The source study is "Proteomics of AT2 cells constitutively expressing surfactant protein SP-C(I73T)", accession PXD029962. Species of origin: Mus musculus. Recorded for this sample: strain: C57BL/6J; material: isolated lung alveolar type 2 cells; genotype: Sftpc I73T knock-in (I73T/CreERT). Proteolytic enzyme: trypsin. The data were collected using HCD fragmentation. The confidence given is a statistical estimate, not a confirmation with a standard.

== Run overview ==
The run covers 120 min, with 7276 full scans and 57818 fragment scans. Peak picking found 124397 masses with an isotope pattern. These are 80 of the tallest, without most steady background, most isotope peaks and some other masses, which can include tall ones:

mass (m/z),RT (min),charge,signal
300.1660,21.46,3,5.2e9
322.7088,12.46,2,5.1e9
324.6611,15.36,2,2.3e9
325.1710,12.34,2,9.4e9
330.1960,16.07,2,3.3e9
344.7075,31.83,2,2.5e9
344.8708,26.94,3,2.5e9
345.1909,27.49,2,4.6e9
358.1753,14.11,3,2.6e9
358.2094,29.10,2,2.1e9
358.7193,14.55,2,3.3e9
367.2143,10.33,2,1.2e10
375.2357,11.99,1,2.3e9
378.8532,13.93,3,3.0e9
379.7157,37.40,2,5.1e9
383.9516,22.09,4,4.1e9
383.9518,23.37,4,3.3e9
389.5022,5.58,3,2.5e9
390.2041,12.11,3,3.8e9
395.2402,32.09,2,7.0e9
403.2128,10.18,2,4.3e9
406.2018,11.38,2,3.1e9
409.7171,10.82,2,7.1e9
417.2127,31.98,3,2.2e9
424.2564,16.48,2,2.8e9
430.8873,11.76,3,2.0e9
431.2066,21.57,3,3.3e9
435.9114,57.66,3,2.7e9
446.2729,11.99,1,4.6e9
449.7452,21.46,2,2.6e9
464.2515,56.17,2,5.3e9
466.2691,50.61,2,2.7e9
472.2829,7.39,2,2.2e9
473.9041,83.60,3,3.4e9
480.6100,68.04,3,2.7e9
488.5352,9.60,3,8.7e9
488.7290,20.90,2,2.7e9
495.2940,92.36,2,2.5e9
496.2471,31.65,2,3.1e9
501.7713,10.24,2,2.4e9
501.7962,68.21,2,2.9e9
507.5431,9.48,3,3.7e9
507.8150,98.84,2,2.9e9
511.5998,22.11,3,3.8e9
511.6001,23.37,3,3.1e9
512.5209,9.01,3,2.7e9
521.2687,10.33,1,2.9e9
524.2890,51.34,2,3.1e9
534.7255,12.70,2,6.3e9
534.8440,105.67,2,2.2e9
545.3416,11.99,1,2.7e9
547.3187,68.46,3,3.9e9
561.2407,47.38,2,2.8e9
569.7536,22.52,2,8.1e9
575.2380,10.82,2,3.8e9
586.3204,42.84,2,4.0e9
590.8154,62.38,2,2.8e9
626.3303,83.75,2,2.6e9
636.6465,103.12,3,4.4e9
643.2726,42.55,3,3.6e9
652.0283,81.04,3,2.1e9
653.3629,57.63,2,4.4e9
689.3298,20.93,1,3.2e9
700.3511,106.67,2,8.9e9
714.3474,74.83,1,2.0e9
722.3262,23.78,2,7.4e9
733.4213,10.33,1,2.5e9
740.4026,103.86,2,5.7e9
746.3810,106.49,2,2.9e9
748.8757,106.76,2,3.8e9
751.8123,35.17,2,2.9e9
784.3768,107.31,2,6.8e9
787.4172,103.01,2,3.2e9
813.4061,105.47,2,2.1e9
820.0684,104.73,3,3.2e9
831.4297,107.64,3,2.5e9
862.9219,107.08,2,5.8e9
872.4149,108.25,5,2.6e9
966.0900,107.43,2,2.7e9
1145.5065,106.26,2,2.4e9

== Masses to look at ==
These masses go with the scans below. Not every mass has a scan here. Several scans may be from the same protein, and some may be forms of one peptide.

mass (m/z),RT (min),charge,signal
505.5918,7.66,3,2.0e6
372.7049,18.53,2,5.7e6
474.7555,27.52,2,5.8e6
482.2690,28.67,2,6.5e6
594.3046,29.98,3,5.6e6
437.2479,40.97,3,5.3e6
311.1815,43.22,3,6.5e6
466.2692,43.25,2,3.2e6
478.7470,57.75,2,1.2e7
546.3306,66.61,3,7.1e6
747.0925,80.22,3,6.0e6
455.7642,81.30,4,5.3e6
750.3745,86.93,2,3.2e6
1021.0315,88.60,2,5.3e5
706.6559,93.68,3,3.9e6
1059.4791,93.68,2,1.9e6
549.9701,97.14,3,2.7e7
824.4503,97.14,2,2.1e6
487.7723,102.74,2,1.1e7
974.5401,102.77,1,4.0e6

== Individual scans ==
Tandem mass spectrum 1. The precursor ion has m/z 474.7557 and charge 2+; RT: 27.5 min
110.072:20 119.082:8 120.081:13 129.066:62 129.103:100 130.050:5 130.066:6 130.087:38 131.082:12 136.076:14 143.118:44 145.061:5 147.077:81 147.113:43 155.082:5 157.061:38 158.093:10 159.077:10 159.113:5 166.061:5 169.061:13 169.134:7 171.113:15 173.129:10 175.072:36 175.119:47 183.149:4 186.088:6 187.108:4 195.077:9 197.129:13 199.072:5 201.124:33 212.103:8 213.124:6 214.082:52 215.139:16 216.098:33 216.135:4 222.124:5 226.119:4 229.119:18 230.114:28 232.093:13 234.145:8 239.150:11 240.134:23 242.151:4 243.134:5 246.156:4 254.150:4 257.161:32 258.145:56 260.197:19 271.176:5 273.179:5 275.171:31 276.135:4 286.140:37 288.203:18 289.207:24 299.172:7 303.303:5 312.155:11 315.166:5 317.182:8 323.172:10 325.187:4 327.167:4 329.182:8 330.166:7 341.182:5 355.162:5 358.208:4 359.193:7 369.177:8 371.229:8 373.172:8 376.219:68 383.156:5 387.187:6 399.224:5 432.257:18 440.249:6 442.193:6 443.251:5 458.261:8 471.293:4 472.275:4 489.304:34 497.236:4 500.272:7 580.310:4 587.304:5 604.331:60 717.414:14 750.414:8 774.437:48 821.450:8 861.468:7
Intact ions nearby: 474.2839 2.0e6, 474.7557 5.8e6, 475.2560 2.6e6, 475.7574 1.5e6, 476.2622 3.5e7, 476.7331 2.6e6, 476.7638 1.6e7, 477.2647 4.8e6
Peptide call: SSGLDITQK [99%]
From: Thioredoxin reductase 3 (Txnrd3, Q99MD6)
Matched peaks: 129.10 [y1-H2O], 130.09 [y1-NH3], 147.08 [a2], 147.11 [y1], 157.06 [b2-H2O], 175.07 [b2], 214.08 [b3-H2O], 232.09 [b3], 257.16 [y2-H2O], 258.15 [y2-NH3], 275.17 [y2], 286.14 [int. GLD], 312.16 [int. DIT-H2O], 327.17 [b4-H2O], 330.17 [int. DIT], 358.21 [y3-H2O], 359.19 [y3-NH3], 373.17 [int. SGLD], 376.22 [y3], 399.22 [int. GLDI], 442.19 [b5-H2O], 443.25 [int. LDIT], 471.29 [y4-H2O], 472.28 [y4-NH3], 489.30 [y4], 587.30 [y5-NH3], 604.33 [y5], 717.41 [y6], 774.44 [y7], 861.47 [y8]

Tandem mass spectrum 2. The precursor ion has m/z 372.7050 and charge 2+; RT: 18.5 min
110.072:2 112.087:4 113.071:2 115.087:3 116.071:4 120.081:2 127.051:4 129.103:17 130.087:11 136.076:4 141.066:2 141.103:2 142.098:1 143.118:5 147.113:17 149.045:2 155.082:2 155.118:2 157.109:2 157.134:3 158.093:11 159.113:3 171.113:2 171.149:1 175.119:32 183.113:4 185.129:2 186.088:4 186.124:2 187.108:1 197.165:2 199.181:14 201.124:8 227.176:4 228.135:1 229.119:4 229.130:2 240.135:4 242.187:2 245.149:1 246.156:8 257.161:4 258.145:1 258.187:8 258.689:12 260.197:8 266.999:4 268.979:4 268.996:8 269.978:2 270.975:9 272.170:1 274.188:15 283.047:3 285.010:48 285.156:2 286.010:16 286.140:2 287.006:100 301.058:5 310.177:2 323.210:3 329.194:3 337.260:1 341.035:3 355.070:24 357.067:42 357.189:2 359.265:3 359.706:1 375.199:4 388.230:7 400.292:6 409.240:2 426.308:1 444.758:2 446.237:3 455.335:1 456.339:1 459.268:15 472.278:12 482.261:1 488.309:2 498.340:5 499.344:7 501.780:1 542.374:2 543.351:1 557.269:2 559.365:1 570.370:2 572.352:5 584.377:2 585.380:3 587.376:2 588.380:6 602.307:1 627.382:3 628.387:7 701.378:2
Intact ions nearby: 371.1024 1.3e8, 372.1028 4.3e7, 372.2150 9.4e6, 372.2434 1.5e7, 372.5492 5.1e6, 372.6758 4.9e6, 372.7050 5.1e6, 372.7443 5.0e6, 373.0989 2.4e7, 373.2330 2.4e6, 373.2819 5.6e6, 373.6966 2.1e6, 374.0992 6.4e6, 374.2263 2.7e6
Peptide call: GDLANVR [45%]; else GDIGQVR [25%]
From: Dynactin subunit 5 (Dctn5, Q9QZB9), if the peptide is right
Matched peaks, assuming the first: 112.09 [imm(R-NH3)], 157.11 [y1-H2O], 158.09 [y1-NH3], 175.12 [y1], 257.16 [y2-NH3], 258.15 [a3], 274.19 [y2], 286.14 [b3], 388.23 [y3], 459.27 [y4], 572.35 [y5]

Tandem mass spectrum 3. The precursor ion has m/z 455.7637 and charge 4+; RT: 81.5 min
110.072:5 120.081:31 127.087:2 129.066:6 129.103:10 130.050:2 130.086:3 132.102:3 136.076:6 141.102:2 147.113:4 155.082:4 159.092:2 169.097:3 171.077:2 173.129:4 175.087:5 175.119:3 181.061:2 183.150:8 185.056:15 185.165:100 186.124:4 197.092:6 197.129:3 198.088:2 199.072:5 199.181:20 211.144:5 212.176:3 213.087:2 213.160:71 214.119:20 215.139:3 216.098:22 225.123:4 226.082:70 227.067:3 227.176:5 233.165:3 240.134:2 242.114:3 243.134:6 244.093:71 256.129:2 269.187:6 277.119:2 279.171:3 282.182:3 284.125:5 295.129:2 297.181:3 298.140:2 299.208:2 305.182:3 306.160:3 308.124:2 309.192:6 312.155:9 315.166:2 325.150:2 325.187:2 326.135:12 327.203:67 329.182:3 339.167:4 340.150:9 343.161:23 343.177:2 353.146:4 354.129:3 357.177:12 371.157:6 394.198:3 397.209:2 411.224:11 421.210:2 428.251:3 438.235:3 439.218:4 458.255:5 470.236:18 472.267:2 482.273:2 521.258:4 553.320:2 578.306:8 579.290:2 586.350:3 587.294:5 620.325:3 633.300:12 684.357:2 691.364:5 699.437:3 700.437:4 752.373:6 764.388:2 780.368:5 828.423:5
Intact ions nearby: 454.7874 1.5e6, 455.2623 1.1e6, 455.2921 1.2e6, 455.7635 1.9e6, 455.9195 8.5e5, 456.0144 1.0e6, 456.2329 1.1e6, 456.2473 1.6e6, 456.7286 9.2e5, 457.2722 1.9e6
Peptide call: LLLPGELAK(+57.02)HAVSEGTK [25%]
From: Histone H2B type 1-C/E/G (H2bc4, Q6ZWY9) (or a close relative), if the peptide is right
Matched peaks: 110.07 [imm(H)], 129.10 [y1-H2O], 130.09 [y1-NH3], 147.11 [y1], 199.18 [a2], 227.18 [b2], 305.18 [y3], 521.26 [y5], 620.33 [y6], 691.36 [y7], 828.42 [y8]

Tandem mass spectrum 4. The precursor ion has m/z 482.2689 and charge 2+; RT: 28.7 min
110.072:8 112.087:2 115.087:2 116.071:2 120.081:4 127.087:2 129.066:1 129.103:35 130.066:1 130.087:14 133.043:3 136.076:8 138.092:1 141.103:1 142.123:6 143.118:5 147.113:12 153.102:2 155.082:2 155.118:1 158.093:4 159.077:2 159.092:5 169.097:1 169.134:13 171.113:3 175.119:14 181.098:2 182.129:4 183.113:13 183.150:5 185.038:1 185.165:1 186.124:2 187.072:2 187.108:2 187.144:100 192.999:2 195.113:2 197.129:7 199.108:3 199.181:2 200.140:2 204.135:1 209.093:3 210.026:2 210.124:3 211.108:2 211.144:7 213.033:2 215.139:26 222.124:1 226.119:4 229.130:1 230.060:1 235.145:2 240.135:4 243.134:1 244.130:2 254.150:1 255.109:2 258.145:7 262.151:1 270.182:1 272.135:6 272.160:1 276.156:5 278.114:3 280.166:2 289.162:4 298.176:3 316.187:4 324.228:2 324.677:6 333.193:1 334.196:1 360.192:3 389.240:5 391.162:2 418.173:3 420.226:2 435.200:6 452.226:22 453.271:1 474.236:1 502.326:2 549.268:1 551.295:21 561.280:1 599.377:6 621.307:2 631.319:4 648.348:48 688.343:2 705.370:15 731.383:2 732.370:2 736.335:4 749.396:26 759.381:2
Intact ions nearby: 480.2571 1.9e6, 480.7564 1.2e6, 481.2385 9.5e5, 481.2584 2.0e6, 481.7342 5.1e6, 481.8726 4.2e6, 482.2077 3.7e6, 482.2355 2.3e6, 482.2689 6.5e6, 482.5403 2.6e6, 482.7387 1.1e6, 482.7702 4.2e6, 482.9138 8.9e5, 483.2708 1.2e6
Peptide call: TITPVYNR [99%]
From: Tight junction protein 1 (Tjp1, P39447)
Matched peaks: 112.09 [imm(R-NH3)], 136.08 [imm(Y)], 158.09 [y1-NH3], 171.11 [int. TP-CO], 175.12 [y1], 181.10 [int. TP-H2O], 187.14 [a2], 197.13 [b2-H2O], 199.11 [int. TP], 215.14 [b2], 272.14 [y2-NH3], 278.11 [int. YN], 289.16 [y2], 298.18 [b3-H2O], 316.19 [b3], 324.68 [y5++], 360.19 [int. PVY], 435.20 [y3-NH3], 452.23 [y3], 474.24 [int. PVYN], 551.30 [y4], 631.32 [y5-NH3], 648.35 [y5], 731.38 [y6-H2O], 732.37 [y6-NH3], 749.40 [y6]

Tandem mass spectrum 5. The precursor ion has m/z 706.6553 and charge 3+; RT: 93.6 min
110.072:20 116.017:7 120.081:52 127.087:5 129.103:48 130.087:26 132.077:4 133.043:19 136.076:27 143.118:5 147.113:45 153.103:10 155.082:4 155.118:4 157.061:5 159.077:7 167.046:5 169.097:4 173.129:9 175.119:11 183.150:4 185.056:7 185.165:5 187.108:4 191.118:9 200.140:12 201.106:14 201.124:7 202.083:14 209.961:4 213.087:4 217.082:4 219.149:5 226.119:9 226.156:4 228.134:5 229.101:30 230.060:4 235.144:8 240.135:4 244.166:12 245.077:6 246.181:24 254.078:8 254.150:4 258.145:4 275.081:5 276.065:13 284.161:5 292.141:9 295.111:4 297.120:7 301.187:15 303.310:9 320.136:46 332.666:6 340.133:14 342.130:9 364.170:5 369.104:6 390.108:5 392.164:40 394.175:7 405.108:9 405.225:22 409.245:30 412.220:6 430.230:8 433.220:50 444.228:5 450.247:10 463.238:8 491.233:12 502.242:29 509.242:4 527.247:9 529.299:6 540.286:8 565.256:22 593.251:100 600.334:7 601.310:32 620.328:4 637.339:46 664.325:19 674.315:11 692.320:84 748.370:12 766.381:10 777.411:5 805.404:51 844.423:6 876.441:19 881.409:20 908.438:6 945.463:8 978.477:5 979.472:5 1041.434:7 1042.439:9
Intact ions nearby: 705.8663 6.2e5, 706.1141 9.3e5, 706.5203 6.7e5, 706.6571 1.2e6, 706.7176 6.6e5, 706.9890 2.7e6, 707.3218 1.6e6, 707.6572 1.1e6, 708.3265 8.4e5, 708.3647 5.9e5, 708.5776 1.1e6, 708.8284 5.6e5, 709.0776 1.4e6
Peptide call: (-17.03)-QAHLC(+57.02)VLASNC(+57.02)DEPMYVK [99%]
From: Small ribosomal subunit protein eS12 (Rps12, P63323)
Matched peaks: 110.07 [imm(H)], 129.10 [y1-H2O], 130.09 [y1-NH3], 133.04 [imm(C(cam))], 136.08 [imm(Y)], 147.11 [y1], 155.08 [a2], 159.08 [int. AS], 201.11 [int. PM-CO], 202.08 [int. SN], 217.08 [int. DE-CO], 229.10 [int. PM], 245.08 [int. DE], 246.18 [y2], 275.08 [int. NC(+57.02)], 276.07 [int. C(+57.02)D], 292.14 [a3], 295.11 [int. MY], 320.14 [b3], 342.13 [int. DEP], 390.11 [int. NC(+57.02)D], 392.16 [int. PMY], 405.11 [int. C(+57.02)DE], 405.23 [a4], 409.25 [y3], 433.22 [b4], 444.23 [int. C(+57.02)VLA], 491.23 [int. PMYV], 540.29 [y4], 565.26 [a5], 593.25 [b5], 637.34 [y5], 664.33 [a6], 674.32 [b6-H2O], 692.32 [b6], 748.37 [y6-H2O], 766.38 [y6], 777.41 [a7], 805.40 [b7], 876.44 [b8], 881.41 [y7], 945.46 [b9-H2O], 1041.43 [y8], 1042.44 [y8 iso1]

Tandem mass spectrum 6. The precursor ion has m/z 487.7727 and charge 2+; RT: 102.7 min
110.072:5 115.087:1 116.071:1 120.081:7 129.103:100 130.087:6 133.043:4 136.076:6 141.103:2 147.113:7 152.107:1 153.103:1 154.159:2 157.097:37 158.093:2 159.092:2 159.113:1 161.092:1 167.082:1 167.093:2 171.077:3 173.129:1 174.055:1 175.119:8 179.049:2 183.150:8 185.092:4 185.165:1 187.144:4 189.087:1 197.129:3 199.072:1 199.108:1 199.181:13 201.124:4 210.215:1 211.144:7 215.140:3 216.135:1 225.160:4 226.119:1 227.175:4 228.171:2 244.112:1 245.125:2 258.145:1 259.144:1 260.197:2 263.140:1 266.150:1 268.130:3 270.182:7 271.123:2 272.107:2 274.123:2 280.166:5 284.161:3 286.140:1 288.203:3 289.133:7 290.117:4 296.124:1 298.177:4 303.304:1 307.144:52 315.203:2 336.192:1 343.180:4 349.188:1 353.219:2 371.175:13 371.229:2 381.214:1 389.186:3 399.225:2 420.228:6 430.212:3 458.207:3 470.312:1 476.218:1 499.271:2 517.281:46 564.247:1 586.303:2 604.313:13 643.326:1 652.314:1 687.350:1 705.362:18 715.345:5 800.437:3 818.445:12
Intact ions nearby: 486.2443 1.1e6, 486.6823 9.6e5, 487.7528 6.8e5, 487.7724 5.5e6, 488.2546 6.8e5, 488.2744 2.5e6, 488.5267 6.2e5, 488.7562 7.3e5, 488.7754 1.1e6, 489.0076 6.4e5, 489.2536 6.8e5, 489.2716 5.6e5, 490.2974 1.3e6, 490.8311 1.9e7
Peptide call: (+43.01)-ILTSPLC(+57.02)K [90%]
From: Uteroglobin (Scgb1a1, Q06318)
Matched peaks: 129.10 [a1], 130.09 [y1-NH3], 133.04 [imm(C(cam))], 147.11 [y1], 157.10 [b1], 161.09 [int. TS-CO], 167.08 [int. SP-H2O], 171.08 [int. TS-H2O], 183.15 [int. PL-CO], 185.09 [int. SP], 187.14 [int. LT-CO], 189.09 [int. TS], 197.13 [int. LT-H2O], 211.14 [int. PL], 215.14 [int. LT], 259.14 [y4++], 268.13 [int. TSP-H2O], 270.18 [b2], 274.12 [int. LC(+57.02)], 280.17 [int. SPL-H2O], 286.14 [int. TSP], 289.13 [y2-H2O], 290.12 [y2-NH3], 298.18 [int. SPL], 307.14 [y2], 353.22 [b3-H2O], 371.18 [int. PLC(+57.02)], 371.23 [b3], 399.23 [int. LTSP], 420.23 [y3], 458.21 [int. SPLC(+57.02)], 499.27 [y4-H2O], 517.28 [y4], 586.30 [y5-H2O], 604.31 [y5], 687.35 [y6-H2O], 705.36 [y6], 800.44 [y7-H2O], 818.45 [y7]

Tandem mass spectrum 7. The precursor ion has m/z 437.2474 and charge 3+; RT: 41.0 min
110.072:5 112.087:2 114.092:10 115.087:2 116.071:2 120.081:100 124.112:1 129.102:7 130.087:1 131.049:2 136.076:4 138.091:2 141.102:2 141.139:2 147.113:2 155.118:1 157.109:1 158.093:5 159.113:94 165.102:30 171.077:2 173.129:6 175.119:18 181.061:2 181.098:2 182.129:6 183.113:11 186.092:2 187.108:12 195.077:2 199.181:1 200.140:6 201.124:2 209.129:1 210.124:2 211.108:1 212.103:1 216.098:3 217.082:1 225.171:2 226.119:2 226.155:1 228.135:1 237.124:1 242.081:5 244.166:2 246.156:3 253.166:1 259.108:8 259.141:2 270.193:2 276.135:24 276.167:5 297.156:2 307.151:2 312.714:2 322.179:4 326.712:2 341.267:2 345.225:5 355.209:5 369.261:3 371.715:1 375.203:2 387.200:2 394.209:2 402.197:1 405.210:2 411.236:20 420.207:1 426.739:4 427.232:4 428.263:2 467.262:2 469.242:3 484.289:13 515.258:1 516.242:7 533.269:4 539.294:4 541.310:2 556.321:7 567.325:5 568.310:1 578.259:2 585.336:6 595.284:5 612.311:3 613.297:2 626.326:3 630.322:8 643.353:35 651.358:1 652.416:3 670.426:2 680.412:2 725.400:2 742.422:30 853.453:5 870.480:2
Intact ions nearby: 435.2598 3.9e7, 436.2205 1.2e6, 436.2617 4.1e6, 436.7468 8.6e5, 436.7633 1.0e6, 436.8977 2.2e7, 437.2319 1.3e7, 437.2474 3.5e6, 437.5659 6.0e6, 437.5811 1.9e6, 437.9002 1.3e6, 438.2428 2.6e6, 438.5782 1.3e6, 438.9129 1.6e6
Peptide call: unknown

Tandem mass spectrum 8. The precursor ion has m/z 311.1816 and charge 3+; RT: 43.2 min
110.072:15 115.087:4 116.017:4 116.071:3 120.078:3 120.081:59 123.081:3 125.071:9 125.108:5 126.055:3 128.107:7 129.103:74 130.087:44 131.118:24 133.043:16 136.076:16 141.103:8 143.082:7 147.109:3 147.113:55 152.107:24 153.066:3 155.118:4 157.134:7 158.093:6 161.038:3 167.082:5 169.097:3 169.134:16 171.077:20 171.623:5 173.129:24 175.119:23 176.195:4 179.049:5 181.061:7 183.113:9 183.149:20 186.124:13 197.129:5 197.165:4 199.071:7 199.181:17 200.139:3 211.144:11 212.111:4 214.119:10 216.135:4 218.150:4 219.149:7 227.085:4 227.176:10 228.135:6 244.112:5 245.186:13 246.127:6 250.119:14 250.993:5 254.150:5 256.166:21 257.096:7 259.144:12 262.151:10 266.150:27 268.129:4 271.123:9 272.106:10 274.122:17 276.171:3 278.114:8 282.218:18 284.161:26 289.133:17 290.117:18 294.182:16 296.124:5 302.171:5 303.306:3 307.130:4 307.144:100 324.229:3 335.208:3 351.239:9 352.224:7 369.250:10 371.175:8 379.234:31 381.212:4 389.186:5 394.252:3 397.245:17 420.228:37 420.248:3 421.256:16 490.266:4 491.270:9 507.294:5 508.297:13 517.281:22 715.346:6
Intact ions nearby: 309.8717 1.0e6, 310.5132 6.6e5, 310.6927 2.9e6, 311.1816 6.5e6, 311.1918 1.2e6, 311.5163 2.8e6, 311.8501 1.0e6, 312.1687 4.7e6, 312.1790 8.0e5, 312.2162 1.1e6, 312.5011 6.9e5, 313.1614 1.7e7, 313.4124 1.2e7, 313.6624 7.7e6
Relative to scan 6, the neutral mass is about 43.01 Da lighter. Recurring here: scan 6's y1, y2, y3, y4 and y4++. Shifted by that mass: scan 6's b2 to 227.18.
Peptide call: ILTSPLC(+57.02)K [98%]
From: Uteroglobin (Scgb1a1, Q06318)
Matched peaks: 129.10 [y1-H2O], 130.09 [y1-NH3], 133.04 [imm(C(cam))], 147.11 [y1], 199.18 [a2], 227.18 [b2], 259.14 [y4++], 284.16 [int. LTS-H2O], 289.13 [y2-H2O], 290.12 [y2-NH3], 302.17 [int. LTS], 307.14 [y2], 371.18 [int. PLC(+57.02)], 397.25 [b4-H2O], 420.23 [y3], 517.28 [y4]

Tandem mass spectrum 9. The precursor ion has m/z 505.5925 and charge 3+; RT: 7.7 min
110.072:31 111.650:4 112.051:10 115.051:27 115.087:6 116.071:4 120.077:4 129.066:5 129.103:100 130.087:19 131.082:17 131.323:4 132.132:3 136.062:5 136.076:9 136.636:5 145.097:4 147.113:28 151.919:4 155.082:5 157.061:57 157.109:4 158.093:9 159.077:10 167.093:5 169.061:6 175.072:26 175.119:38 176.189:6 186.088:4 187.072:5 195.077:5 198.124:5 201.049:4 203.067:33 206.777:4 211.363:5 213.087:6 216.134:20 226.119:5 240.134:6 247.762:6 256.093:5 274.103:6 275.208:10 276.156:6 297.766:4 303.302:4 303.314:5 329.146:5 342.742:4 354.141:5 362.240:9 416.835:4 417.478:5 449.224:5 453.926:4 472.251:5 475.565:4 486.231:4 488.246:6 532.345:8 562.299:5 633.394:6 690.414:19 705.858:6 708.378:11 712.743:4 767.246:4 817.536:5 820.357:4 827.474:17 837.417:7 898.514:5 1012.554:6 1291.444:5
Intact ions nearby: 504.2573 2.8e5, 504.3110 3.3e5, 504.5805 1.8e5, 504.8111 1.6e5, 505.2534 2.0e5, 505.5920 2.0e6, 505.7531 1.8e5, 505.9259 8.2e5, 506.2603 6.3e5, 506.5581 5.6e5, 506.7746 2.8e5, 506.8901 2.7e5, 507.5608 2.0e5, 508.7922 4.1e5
Peptide call: SDATQNAHGTGISKK [99%]
From: Forkhead box protein J3 (Foxj3, Q8BUR3)
Matched peaks: 110.07 [imm(H)], 129.10 [y1-H2O], 130.09 [y1-NH3], 147.11 [y1], 175.07 [a2], 203.07 [b2], 256.09 [b3-H2O], 274.10 [b3], 275.21 [y2], 362.24 [y3], 532.35 [y5], 562.30 [y11-NH3++], 633.39 [y6], 690.41 [y7], 705.86 [y14-NH3++], 827.47 [y8], 898.51 [y9], 1012.55 [y10]

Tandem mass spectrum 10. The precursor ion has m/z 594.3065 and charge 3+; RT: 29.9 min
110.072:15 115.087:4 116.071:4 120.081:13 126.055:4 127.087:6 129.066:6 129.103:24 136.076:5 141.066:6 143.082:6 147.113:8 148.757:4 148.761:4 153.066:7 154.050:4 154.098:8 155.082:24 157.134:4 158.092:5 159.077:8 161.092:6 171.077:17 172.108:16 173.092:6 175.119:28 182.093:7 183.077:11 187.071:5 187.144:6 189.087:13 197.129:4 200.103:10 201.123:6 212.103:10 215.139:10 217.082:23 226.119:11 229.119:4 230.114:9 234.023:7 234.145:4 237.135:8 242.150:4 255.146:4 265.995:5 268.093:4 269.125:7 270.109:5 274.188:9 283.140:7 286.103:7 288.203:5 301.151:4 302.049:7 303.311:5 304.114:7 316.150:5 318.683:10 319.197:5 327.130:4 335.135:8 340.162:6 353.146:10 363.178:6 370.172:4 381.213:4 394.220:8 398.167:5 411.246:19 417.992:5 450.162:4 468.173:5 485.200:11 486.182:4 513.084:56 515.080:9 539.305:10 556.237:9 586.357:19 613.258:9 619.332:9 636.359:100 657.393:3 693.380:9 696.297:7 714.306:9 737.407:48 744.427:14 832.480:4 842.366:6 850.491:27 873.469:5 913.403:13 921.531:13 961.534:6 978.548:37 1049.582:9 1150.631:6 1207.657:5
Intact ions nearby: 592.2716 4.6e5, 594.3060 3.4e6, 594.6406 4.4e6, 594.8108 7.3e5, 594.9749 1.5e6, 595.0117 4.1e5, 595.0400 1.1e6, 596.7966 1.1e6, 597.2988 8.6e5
Peptide call: QASTDAGTAGALTPQHVR [99%]
From: Transcriptional coactivator YAP1 (Yap1, P46938)
Matched peaks: 110.07 [imm(H)], 129.07 [int. AG], 141.07 [int. AS-H2O], 155.08 [int. TA-H2O], 158.09 [y1-NH3], 159.08 [int. AS], 161.09 [int. ST-CO], 171.08 [int. ST-H2O], 172.11 [a2], 173.09 [int. TA], 175.12 [y1], 182.09 [b2-H2O], 183.08 [b2-NH3], 187.07 [int. DA], 187.14 [int. LT-CO], 189.09 [int. ST], 197.13 [int. LT-H2O], 200.10 [b2], 212.10 [int. AGT-H2O], 215.14 [int. LT], 217.08 [int. TD], 226.12 [int. PQ], 230.11 [int. AGT], 237.14 [int. HV], 242.15 [int. GAL], 269.13 [b3-H2O], 270.11 [b3-NH3], 274.19 [y2], 286.10 [int. STD-H2O], 301.15 [int. AGTA], 304.11 [int. STD], 318.68 [y5++], 363.18 [int. PQH], 370.17 [b4-H2O], 394.22 [y3-NH3], 411.25 [y3], 485.20 [b5-H2O], 486.18 [b5-NH3], 539.31 [y4], 556.24 [b6-H2O], 613.26 [b7-H2O], 619.33 [y5-NH3], 636.36 [y5], 714.31 [b8-H2O], 737.41 [y6], 832.48 [y7-H2O], 842.37 [b10-H2O], 850.49 [y7], 913.40 [b11-H2O], 921.53 [y8], 978.55 [y9], 1049.58 [y10], 1150.63 [y11], 1207.66 [y12]

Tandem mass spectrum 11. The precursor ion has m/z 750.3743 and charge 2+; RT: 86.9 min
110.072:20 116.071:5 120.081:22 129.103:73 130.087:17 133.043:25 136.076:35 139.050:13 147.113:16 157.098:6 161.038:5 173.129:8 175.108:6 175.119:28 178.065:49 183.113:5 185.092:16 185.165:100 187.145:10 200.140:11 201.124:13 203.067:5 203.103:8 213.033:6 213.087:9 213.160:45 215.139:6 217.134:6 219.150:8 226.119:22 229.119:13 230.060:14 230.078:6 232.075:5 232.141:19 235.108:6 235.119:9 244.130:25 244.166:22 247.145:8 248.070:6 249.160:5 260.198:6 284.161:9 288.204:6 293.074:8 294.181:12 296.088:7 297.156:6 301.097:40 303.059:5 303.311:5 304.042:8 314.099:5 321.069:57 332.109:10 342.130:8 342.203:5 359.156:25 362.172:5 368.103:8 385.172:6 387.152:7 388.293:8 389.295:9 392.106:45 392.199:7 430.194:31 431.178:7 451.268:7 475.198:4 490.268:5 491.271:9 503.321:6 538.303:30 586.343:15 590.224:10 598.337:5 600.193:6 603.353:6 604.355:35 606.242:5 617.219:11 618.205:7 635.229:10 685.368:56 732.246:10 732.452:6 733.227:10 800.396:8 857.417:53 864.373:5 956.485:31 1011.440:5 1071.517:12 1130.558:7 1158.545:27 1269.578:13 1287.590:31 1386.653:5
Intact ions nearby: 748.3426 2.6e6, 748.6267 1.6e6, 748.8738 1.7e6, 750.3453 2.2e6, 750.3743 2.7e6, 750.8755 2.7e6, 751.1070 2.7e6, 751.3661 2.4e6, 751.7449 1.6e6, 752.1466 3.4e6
Peptide call: IVESDVGDSFYIR [99%]
From: Tight junction protein 1 (Tjp1, P39447)
Matched peaks: 120.08 [imm(F)], 136.08 [imm(Y)], 175.12 [y1], 185.17 [a2], 213.16 [b2], 288.20 [y2], 314.10 [int. ESD-H2O], 332.11 [int. ESD], 342.20 [b3], 359.16 [int. SDVG], 387.15 [int. DVGD], 431.18 [int. VESD], 451.27 [y3], 598.34 [y4], 685.37 [y5], 800.40 [y6], 857.42 [y7], 956.49 [y8], 1071.52 [y9], 1158.55 [y10], 1269.58 [y11-H2O], 1287.59 [y11], 1386.65 [y12]

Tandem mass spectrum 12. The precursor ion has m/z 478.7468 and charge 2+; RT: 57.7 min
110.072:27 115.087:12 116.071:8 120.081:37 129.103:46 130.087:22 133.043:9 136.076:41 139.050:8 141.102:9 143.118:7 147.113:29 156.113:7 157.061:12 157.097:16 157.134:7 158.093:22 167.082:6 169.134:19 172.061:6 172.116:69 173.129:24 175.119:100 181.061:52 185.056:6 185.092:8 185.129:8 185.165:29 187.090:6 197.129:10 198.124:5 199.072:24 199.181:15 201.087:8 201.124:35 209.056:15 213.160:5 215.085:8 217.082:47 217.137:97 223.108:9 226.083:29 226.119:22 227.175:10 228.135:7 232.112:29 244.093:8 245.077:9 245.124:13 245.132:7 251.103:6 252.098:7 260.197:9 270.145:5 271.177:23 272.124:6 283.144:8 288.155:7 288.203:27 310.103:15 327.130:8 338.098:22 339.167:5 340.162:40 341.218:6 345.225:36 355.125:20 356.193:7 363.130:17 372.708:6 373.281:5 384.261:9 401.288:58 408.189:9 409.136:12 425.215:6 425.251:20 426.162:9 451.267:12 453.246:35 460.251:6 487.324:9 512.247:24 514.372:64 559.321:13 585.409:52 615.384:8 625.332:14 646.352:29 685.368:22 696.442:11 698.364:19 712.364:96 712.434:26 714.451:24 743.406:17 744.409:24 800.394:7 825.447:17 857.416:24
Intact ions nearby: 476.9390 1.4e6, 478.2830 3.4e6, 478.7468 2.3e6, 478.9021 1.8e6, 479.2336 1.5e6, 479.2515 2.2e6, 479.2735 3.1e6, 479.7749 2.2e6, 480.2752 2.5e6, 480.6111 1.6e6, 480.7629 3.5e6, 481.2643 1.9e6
Relative to scan 11, this peptide measures about 543.25 Da lighter. Recurring here: that scan's y1, y2, y3, y5, y6 and y7.
Peptide call: VGDSFYIR [80%]
From: Tight junction protein 1 (Tjp1, P39447) (or a close relative), if the peptide is right
Matched peaks: 120.08 [imm(F)], 129.10 [a2], 136.08 [imm(Y)], 157.10 [b2], 158.09 [y1-NH3], 175.12 [y1], 271.18 [y2-NH3], 272.12 [b3], 288.20 [y2], 451.27 [y3], 685.37 [y5], 800.39 [y6], 857.42 [y7]
Likely interfering peptide: ENEALLLR, 2+, precursor 479.27. Ions: 244.09 [b2], 401.29 [y3], 514.37 [y4], 585.41 [y5], 714.45 [y6]

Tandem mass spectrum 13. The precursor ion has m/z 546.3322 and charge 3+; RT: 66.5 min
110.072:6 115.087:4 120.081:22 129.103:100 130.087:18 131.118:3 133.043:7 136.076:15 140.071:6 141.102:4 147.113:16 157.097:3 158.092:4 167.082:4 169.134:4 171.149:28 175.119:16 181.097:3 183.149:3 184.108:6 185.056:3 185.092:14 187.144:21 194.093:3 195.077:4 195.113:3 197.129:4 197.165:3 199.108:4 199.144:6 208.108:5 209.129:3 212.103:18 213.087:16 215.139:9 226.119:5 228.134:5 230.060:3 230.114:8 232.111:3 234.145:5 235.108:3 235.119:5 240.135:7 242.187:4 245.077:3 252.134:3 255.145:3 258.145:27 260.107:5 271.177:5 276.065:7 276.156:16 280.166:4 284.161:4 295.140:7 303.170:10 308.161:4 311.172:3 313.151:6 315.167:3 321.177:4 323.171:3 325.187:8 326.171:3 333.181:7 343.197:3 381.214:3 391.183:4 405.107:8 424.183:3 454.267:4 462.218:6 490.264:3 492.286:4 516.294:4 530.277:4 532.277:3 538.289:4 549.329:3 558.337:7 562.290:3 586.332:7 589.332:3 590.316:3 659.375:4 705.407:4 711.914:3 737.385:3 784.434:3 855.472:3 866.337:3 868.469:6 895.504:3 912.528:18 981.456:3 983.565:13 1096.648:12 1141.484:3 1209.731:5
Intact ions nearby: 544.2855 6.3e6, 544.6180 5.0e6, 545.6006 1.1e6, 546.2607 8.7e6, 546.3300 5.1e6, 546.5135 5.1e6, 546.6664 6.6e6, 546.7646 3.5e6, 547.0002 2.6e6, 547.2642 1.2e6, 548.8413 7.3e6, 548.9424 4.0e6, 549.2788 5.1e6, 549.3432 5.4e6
Peptide call: VVQTLLAPRPLQSSK [99%]
From: Lipase maturation factor 2 (Lmf2, Q8C3X8)
Matched peaks: 129.10 [y1-H2O], 130.09 [y1-NH3], 147.11 [y1], 171.15 [a2], 199.14 [b2], 234.15 [y2], 303.17 [y3-H2O], 321.18 [y3], 492.29 [y9++], 659.38 [y6], 895.50 [y8-NH3], 912.53 [y8], 983.57 [y9], 1096.65 [y10], 1209.73 [y11]

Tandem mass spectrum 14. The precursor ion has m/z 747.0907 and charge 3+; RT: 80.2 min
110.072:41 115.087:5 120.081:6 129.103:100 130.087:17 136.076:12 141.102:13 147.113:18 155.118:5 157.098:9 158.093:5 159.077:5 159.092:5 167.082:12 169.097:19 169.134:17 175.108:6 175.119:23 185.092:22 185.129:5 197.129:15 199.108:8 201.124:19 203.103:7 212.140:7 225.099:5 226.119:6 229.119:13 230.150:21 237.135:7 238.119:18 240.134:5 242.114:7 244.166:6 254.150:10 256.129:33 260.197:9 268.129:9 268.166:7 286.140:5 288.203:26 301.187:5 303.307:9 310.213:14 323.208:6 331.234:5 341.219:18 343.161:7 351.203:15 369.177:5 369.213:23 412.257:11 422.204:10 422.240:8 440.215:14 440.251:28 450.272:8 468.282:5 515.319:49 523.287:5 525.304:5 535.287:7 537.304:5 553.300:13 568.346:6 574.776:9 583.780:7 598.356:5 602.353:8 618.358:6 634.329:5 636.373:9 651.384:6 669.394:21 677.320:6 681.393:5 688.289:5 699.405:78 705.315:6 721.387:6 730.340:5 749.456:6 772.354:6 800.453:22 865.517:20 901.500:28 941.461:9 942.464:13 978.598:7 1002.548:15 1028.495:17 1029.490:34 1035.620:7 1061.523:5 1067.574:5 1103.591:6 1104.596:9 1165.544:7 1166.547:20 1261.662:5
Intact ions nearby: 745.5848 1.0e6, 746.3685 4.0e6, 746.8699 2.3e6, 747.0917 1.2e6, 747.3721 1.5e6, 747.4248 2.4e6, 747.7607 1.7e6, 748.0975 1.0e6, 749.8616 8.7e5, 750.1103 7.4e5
Peptide call: TKPASLAPVLGTTTTTPSPSAIK [99%]
From: Papillary Renal Cell carcinoma (Translocation-associated) (Prcc, Q9EQC8)
Matched peaks: 129.10 [y1-H2O], 130.09 [y1-NH3], 147.11 [y1], 201.12 [y4-NH3++], 212.14 [b2-H2O], 230.15 [b2], 238.12 [int. PAS-H2O], 256.13 [int. PAS], 260.20 [y2], 268.13 [int. TPS-H2O], 268.17 [int. APV], 286.14 [int. TPS], 310.21 [int. PVL], 331.23 [y3], 343.16 [int. SPSA], 369.18 [int. PSPS], 369.21 [int. PASL], 440.22 [int. PSPSA], 440.25 [int. PASLA], 468.28 [int. PVLGT], 515.32 [y5], 537.30 [int. PASLAP], 553.30 [int. PSPSAI], 598.36 [b6], 602.35 [y6], 651.38 [b7-H2O], 669.39 [b7], 681.39 [y7-H2O], 699.41 [y7], 800.45 [y8], 865.52 [b9], 901.50 [y9], 978.60 [b10], 1002.55 [y10], 1035.62 [b11], 1103.59 [y11], 1261.66 [y13]

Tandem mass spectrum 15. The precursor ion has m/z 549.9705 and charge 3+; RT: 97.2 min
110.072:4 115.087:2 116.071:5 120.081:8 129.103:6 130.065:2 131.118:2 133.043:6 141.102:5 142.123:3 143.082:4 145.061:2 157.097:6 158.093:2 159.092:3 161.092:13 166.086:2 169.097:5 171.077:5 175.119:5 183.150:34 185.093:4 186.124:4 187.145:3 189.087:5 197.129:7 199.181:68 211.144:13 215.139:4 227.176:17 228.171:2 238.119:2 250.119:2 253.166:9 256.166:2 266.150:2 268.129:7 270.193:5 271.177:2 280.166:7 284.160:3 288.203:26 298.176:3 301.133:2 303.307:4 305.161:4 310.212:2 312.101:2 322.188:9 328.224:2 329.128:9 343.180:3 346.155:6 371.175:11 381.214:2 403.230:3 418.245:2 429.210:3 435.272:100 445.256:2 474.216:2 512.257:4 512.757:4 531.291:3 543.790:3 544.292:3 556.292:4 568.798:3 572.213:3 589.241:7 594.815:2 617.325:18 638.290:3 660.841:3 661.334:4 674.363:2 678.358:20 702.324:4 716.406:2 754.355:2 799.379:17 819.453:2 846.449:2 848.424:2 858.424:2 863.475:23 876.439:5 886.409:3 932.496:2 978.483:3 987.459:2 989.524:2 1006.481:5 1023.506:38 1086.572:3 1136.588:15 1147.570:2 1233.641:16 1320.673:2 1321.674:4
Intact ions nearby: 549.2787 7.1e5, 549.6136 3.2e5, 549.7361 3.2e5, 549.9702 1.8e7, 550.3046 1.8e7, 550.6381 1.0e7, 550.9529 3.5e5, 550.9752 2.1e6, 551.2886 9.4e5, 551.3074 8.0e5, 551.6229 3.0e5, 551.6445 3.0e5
Relative to scan 8, the neutral mass is about 716.37 Da heavier. The peaks in common include scan 8's b2. Shifted by that mass, divided by the ion's charge: scan 8's y1 to 863.48 (y6 here), y2 to 1023.51 (y7 here), y3 to 1136.59 (y8 here), y4 to 1233.64 (y9 here), y4++ to 617.33 (y9++ here).
Peptide call: ILTSPLC(+57.02)K(+57.02)QDLRF [90%]
From: Uteroglobin (Scgb1a1, Q06318)
Matched peaks: 120.08 [imm(F)], 133.04 [imm(C(cam))], 157.10 [int. SP-CO], 161.09 [int. TS-CO], 166.09 [y1], 171.08 [int. TS-H2O], 183.15 [int. PL-CO], 185.09 [int. SP], 187.15 [int. LT-CO], 189.09 [int. TS], 197.13 [int. LT-H2O], 199.18 [a2], 211.14 [int. PL], 215.14 [int. LT], 227.18 [b2], 270.19 [int. LR], 280.17 [int. SPL-H2O], 298.18 [int. SPL], 305.16 [y2-NH3], 310.21 [b3-H2O], 322.19 [y2], 328.22 [b3], 346.16 [int. C(+57.02)K(+57.02)], 371.18 [int. PLC(+57.02)], 418.25 [y3-NH3], 429.21 [int. K(+57.02)QD], 435.27 [y3], 474.22 [int. C(+57.02)K(+57.02)Q], 512.26 [y7++], 512.76 [y7++ iso1], 544.29 [parent-NH3+++], 556.29 [int. PLC(+57.02)K(+57.02)], 568.80 [y8++], 589.24 [int. C(+57.02)K(+57.02)QD], 617.33 [y9++], 660.84 [y10++], 661.33 [y5-NH3], 678.36 [y5], 799.38 [int. PLC(+57.02)K(+57.02)QD], 846.45 [y6-NH3], 863.48 [y6], 1006.48 [y7-NH3], 1023.51 [y7], 1136.59 [y8], 1233.64 [y9], 1320.67 [y10], 1321.67 [y10 iso1]

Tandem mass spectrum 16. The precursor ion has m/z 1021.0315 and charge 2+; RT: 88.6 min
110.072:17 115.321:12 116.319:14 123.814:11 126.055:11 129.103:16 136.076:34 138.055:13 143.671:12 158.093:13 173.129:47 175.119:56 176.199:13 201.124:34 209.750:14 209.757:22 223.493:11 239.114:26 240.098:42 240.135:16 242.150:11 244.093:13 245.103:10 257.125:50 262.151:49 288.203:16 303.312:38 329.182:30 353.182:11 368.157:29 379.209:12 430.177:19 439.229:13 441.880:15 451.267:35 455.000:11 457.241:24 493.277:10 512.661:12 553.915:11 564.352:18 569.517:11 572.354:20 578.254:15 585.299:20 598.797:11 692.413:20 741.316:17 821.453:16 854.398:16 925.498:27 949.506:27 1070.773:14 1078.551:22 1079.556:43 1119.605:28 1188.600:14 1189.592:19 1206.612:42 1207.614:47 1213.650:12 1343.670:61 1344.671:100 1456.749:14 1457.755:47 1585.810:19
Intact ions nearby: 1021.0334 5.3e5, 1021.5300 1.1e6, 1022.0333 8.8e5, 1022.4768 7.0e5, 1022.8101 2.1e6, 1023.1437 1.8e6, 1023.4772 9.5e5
Peptide call: SLQQQLHQEQEQLYLR [99%]
From: CDP-diacylglycerol--glycerol-3-phosphate 3-phosphatidyltransferase, mitochondrial (Pgs1, Q8BHF7)
Matched peaks: 110.07 [imm(H)], 136.08 [imm(Y)], 158.09 [y1-NH3], 173.13 [a2], 175.12 [y1], 201.12 [b2], 288.20 [y2], 329.18 [b3], 379.21 [int. QLH], 439.23 [b4-H2O], 451.27 [y3], 457.24 [b4], 564.35 [y4], 585.30 [b5], 692.41 [y5], 821.45 [y6], 949.51 [y7], 1078.55 [y8], 1188.60 [y9-H2O], 1189.59 [y9-NH3], 1206.61 [y9], 1207.61 [y9 iso1], 1343.67 [y10], 1344.67 [y10 iso1], 1456.75 [y11]

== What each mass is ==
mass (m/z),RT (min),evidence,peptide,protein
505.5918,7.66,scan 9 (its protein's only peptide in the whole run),SDATQNAHGTGISKK,Foxj3 (rests on one peptide)
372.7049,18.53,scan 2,GDLANVR (only a guess),"Dctn5, if the peptide is right"
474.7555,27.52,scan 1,SSGLDITQK,Txnrd3
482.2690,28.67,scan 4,TITPVYNR,Tjp1
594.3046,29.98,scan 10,QASTDAGTAGALTPQHVR,Yap1
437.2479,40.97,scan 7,not assigned,-
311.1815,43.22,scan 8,ILTSPLC(+57.02)K,Scgb1a1
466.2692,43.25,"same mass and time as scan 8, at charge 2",ILTSPLC(+57.02)K,Scgb1a1
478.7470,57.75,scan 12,VGDSFYIR (uncertain),"Tjp1 (or a close relative), if the peptide is right"
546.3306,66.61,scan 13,VVQTLLAPRPLQSSK,Lmf2
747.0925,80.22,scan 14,TKPASLAPVLGTTTTTPSPSAIK,Prcc
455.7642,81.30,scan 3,LLLPGELAK(+57.02)HAVSEGTK (only a guess),"H2bc4 (or a close relative), if the peptide is right"
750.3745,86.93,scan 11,IVESDVGDSFYIR,Tjp1
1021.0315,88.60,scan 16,SLQQQLHQEQEQLYLR,Pgs1
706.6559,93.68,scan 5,(-17.03)-QAHLC(+57.02)VLASNC(+57.02)DEPMYVK,Rps12
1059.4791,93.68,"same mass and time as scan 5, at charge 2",(-17.03)-QAHLC(+57.02)VLASNC(+57.02)DEPMYVK,Rps12
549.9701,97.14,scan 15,ILTSPLC(+57.02)K(+57.02)QDLRF,Scgb1a1
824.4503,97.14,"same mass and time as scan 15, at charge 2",ILTSPLC(+57.02)K(+57.02)QDLRF,Scgb1a1
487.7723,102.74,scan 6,(+43.01)-ILTSPLC(+57.02)K,Scgb1a1
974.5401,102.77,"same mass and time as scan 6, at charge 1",(+43.01)-ILTSPLC(+57.02)K,Scgb1a1

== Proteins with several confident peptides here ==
- Scans 4 and 11: 2 peptides of Tight junction protein 1 (Tjp1, P39447). These scans cover residues 510-522 and 1516-1523 of its 1745 residues. Scan 12 may belong here too.
- Scans 6, 8 and 15: 2 peptides of Uteroglobin (Scgb1a1, Q06318). These scans cover residues 84-96 of its 96 residues.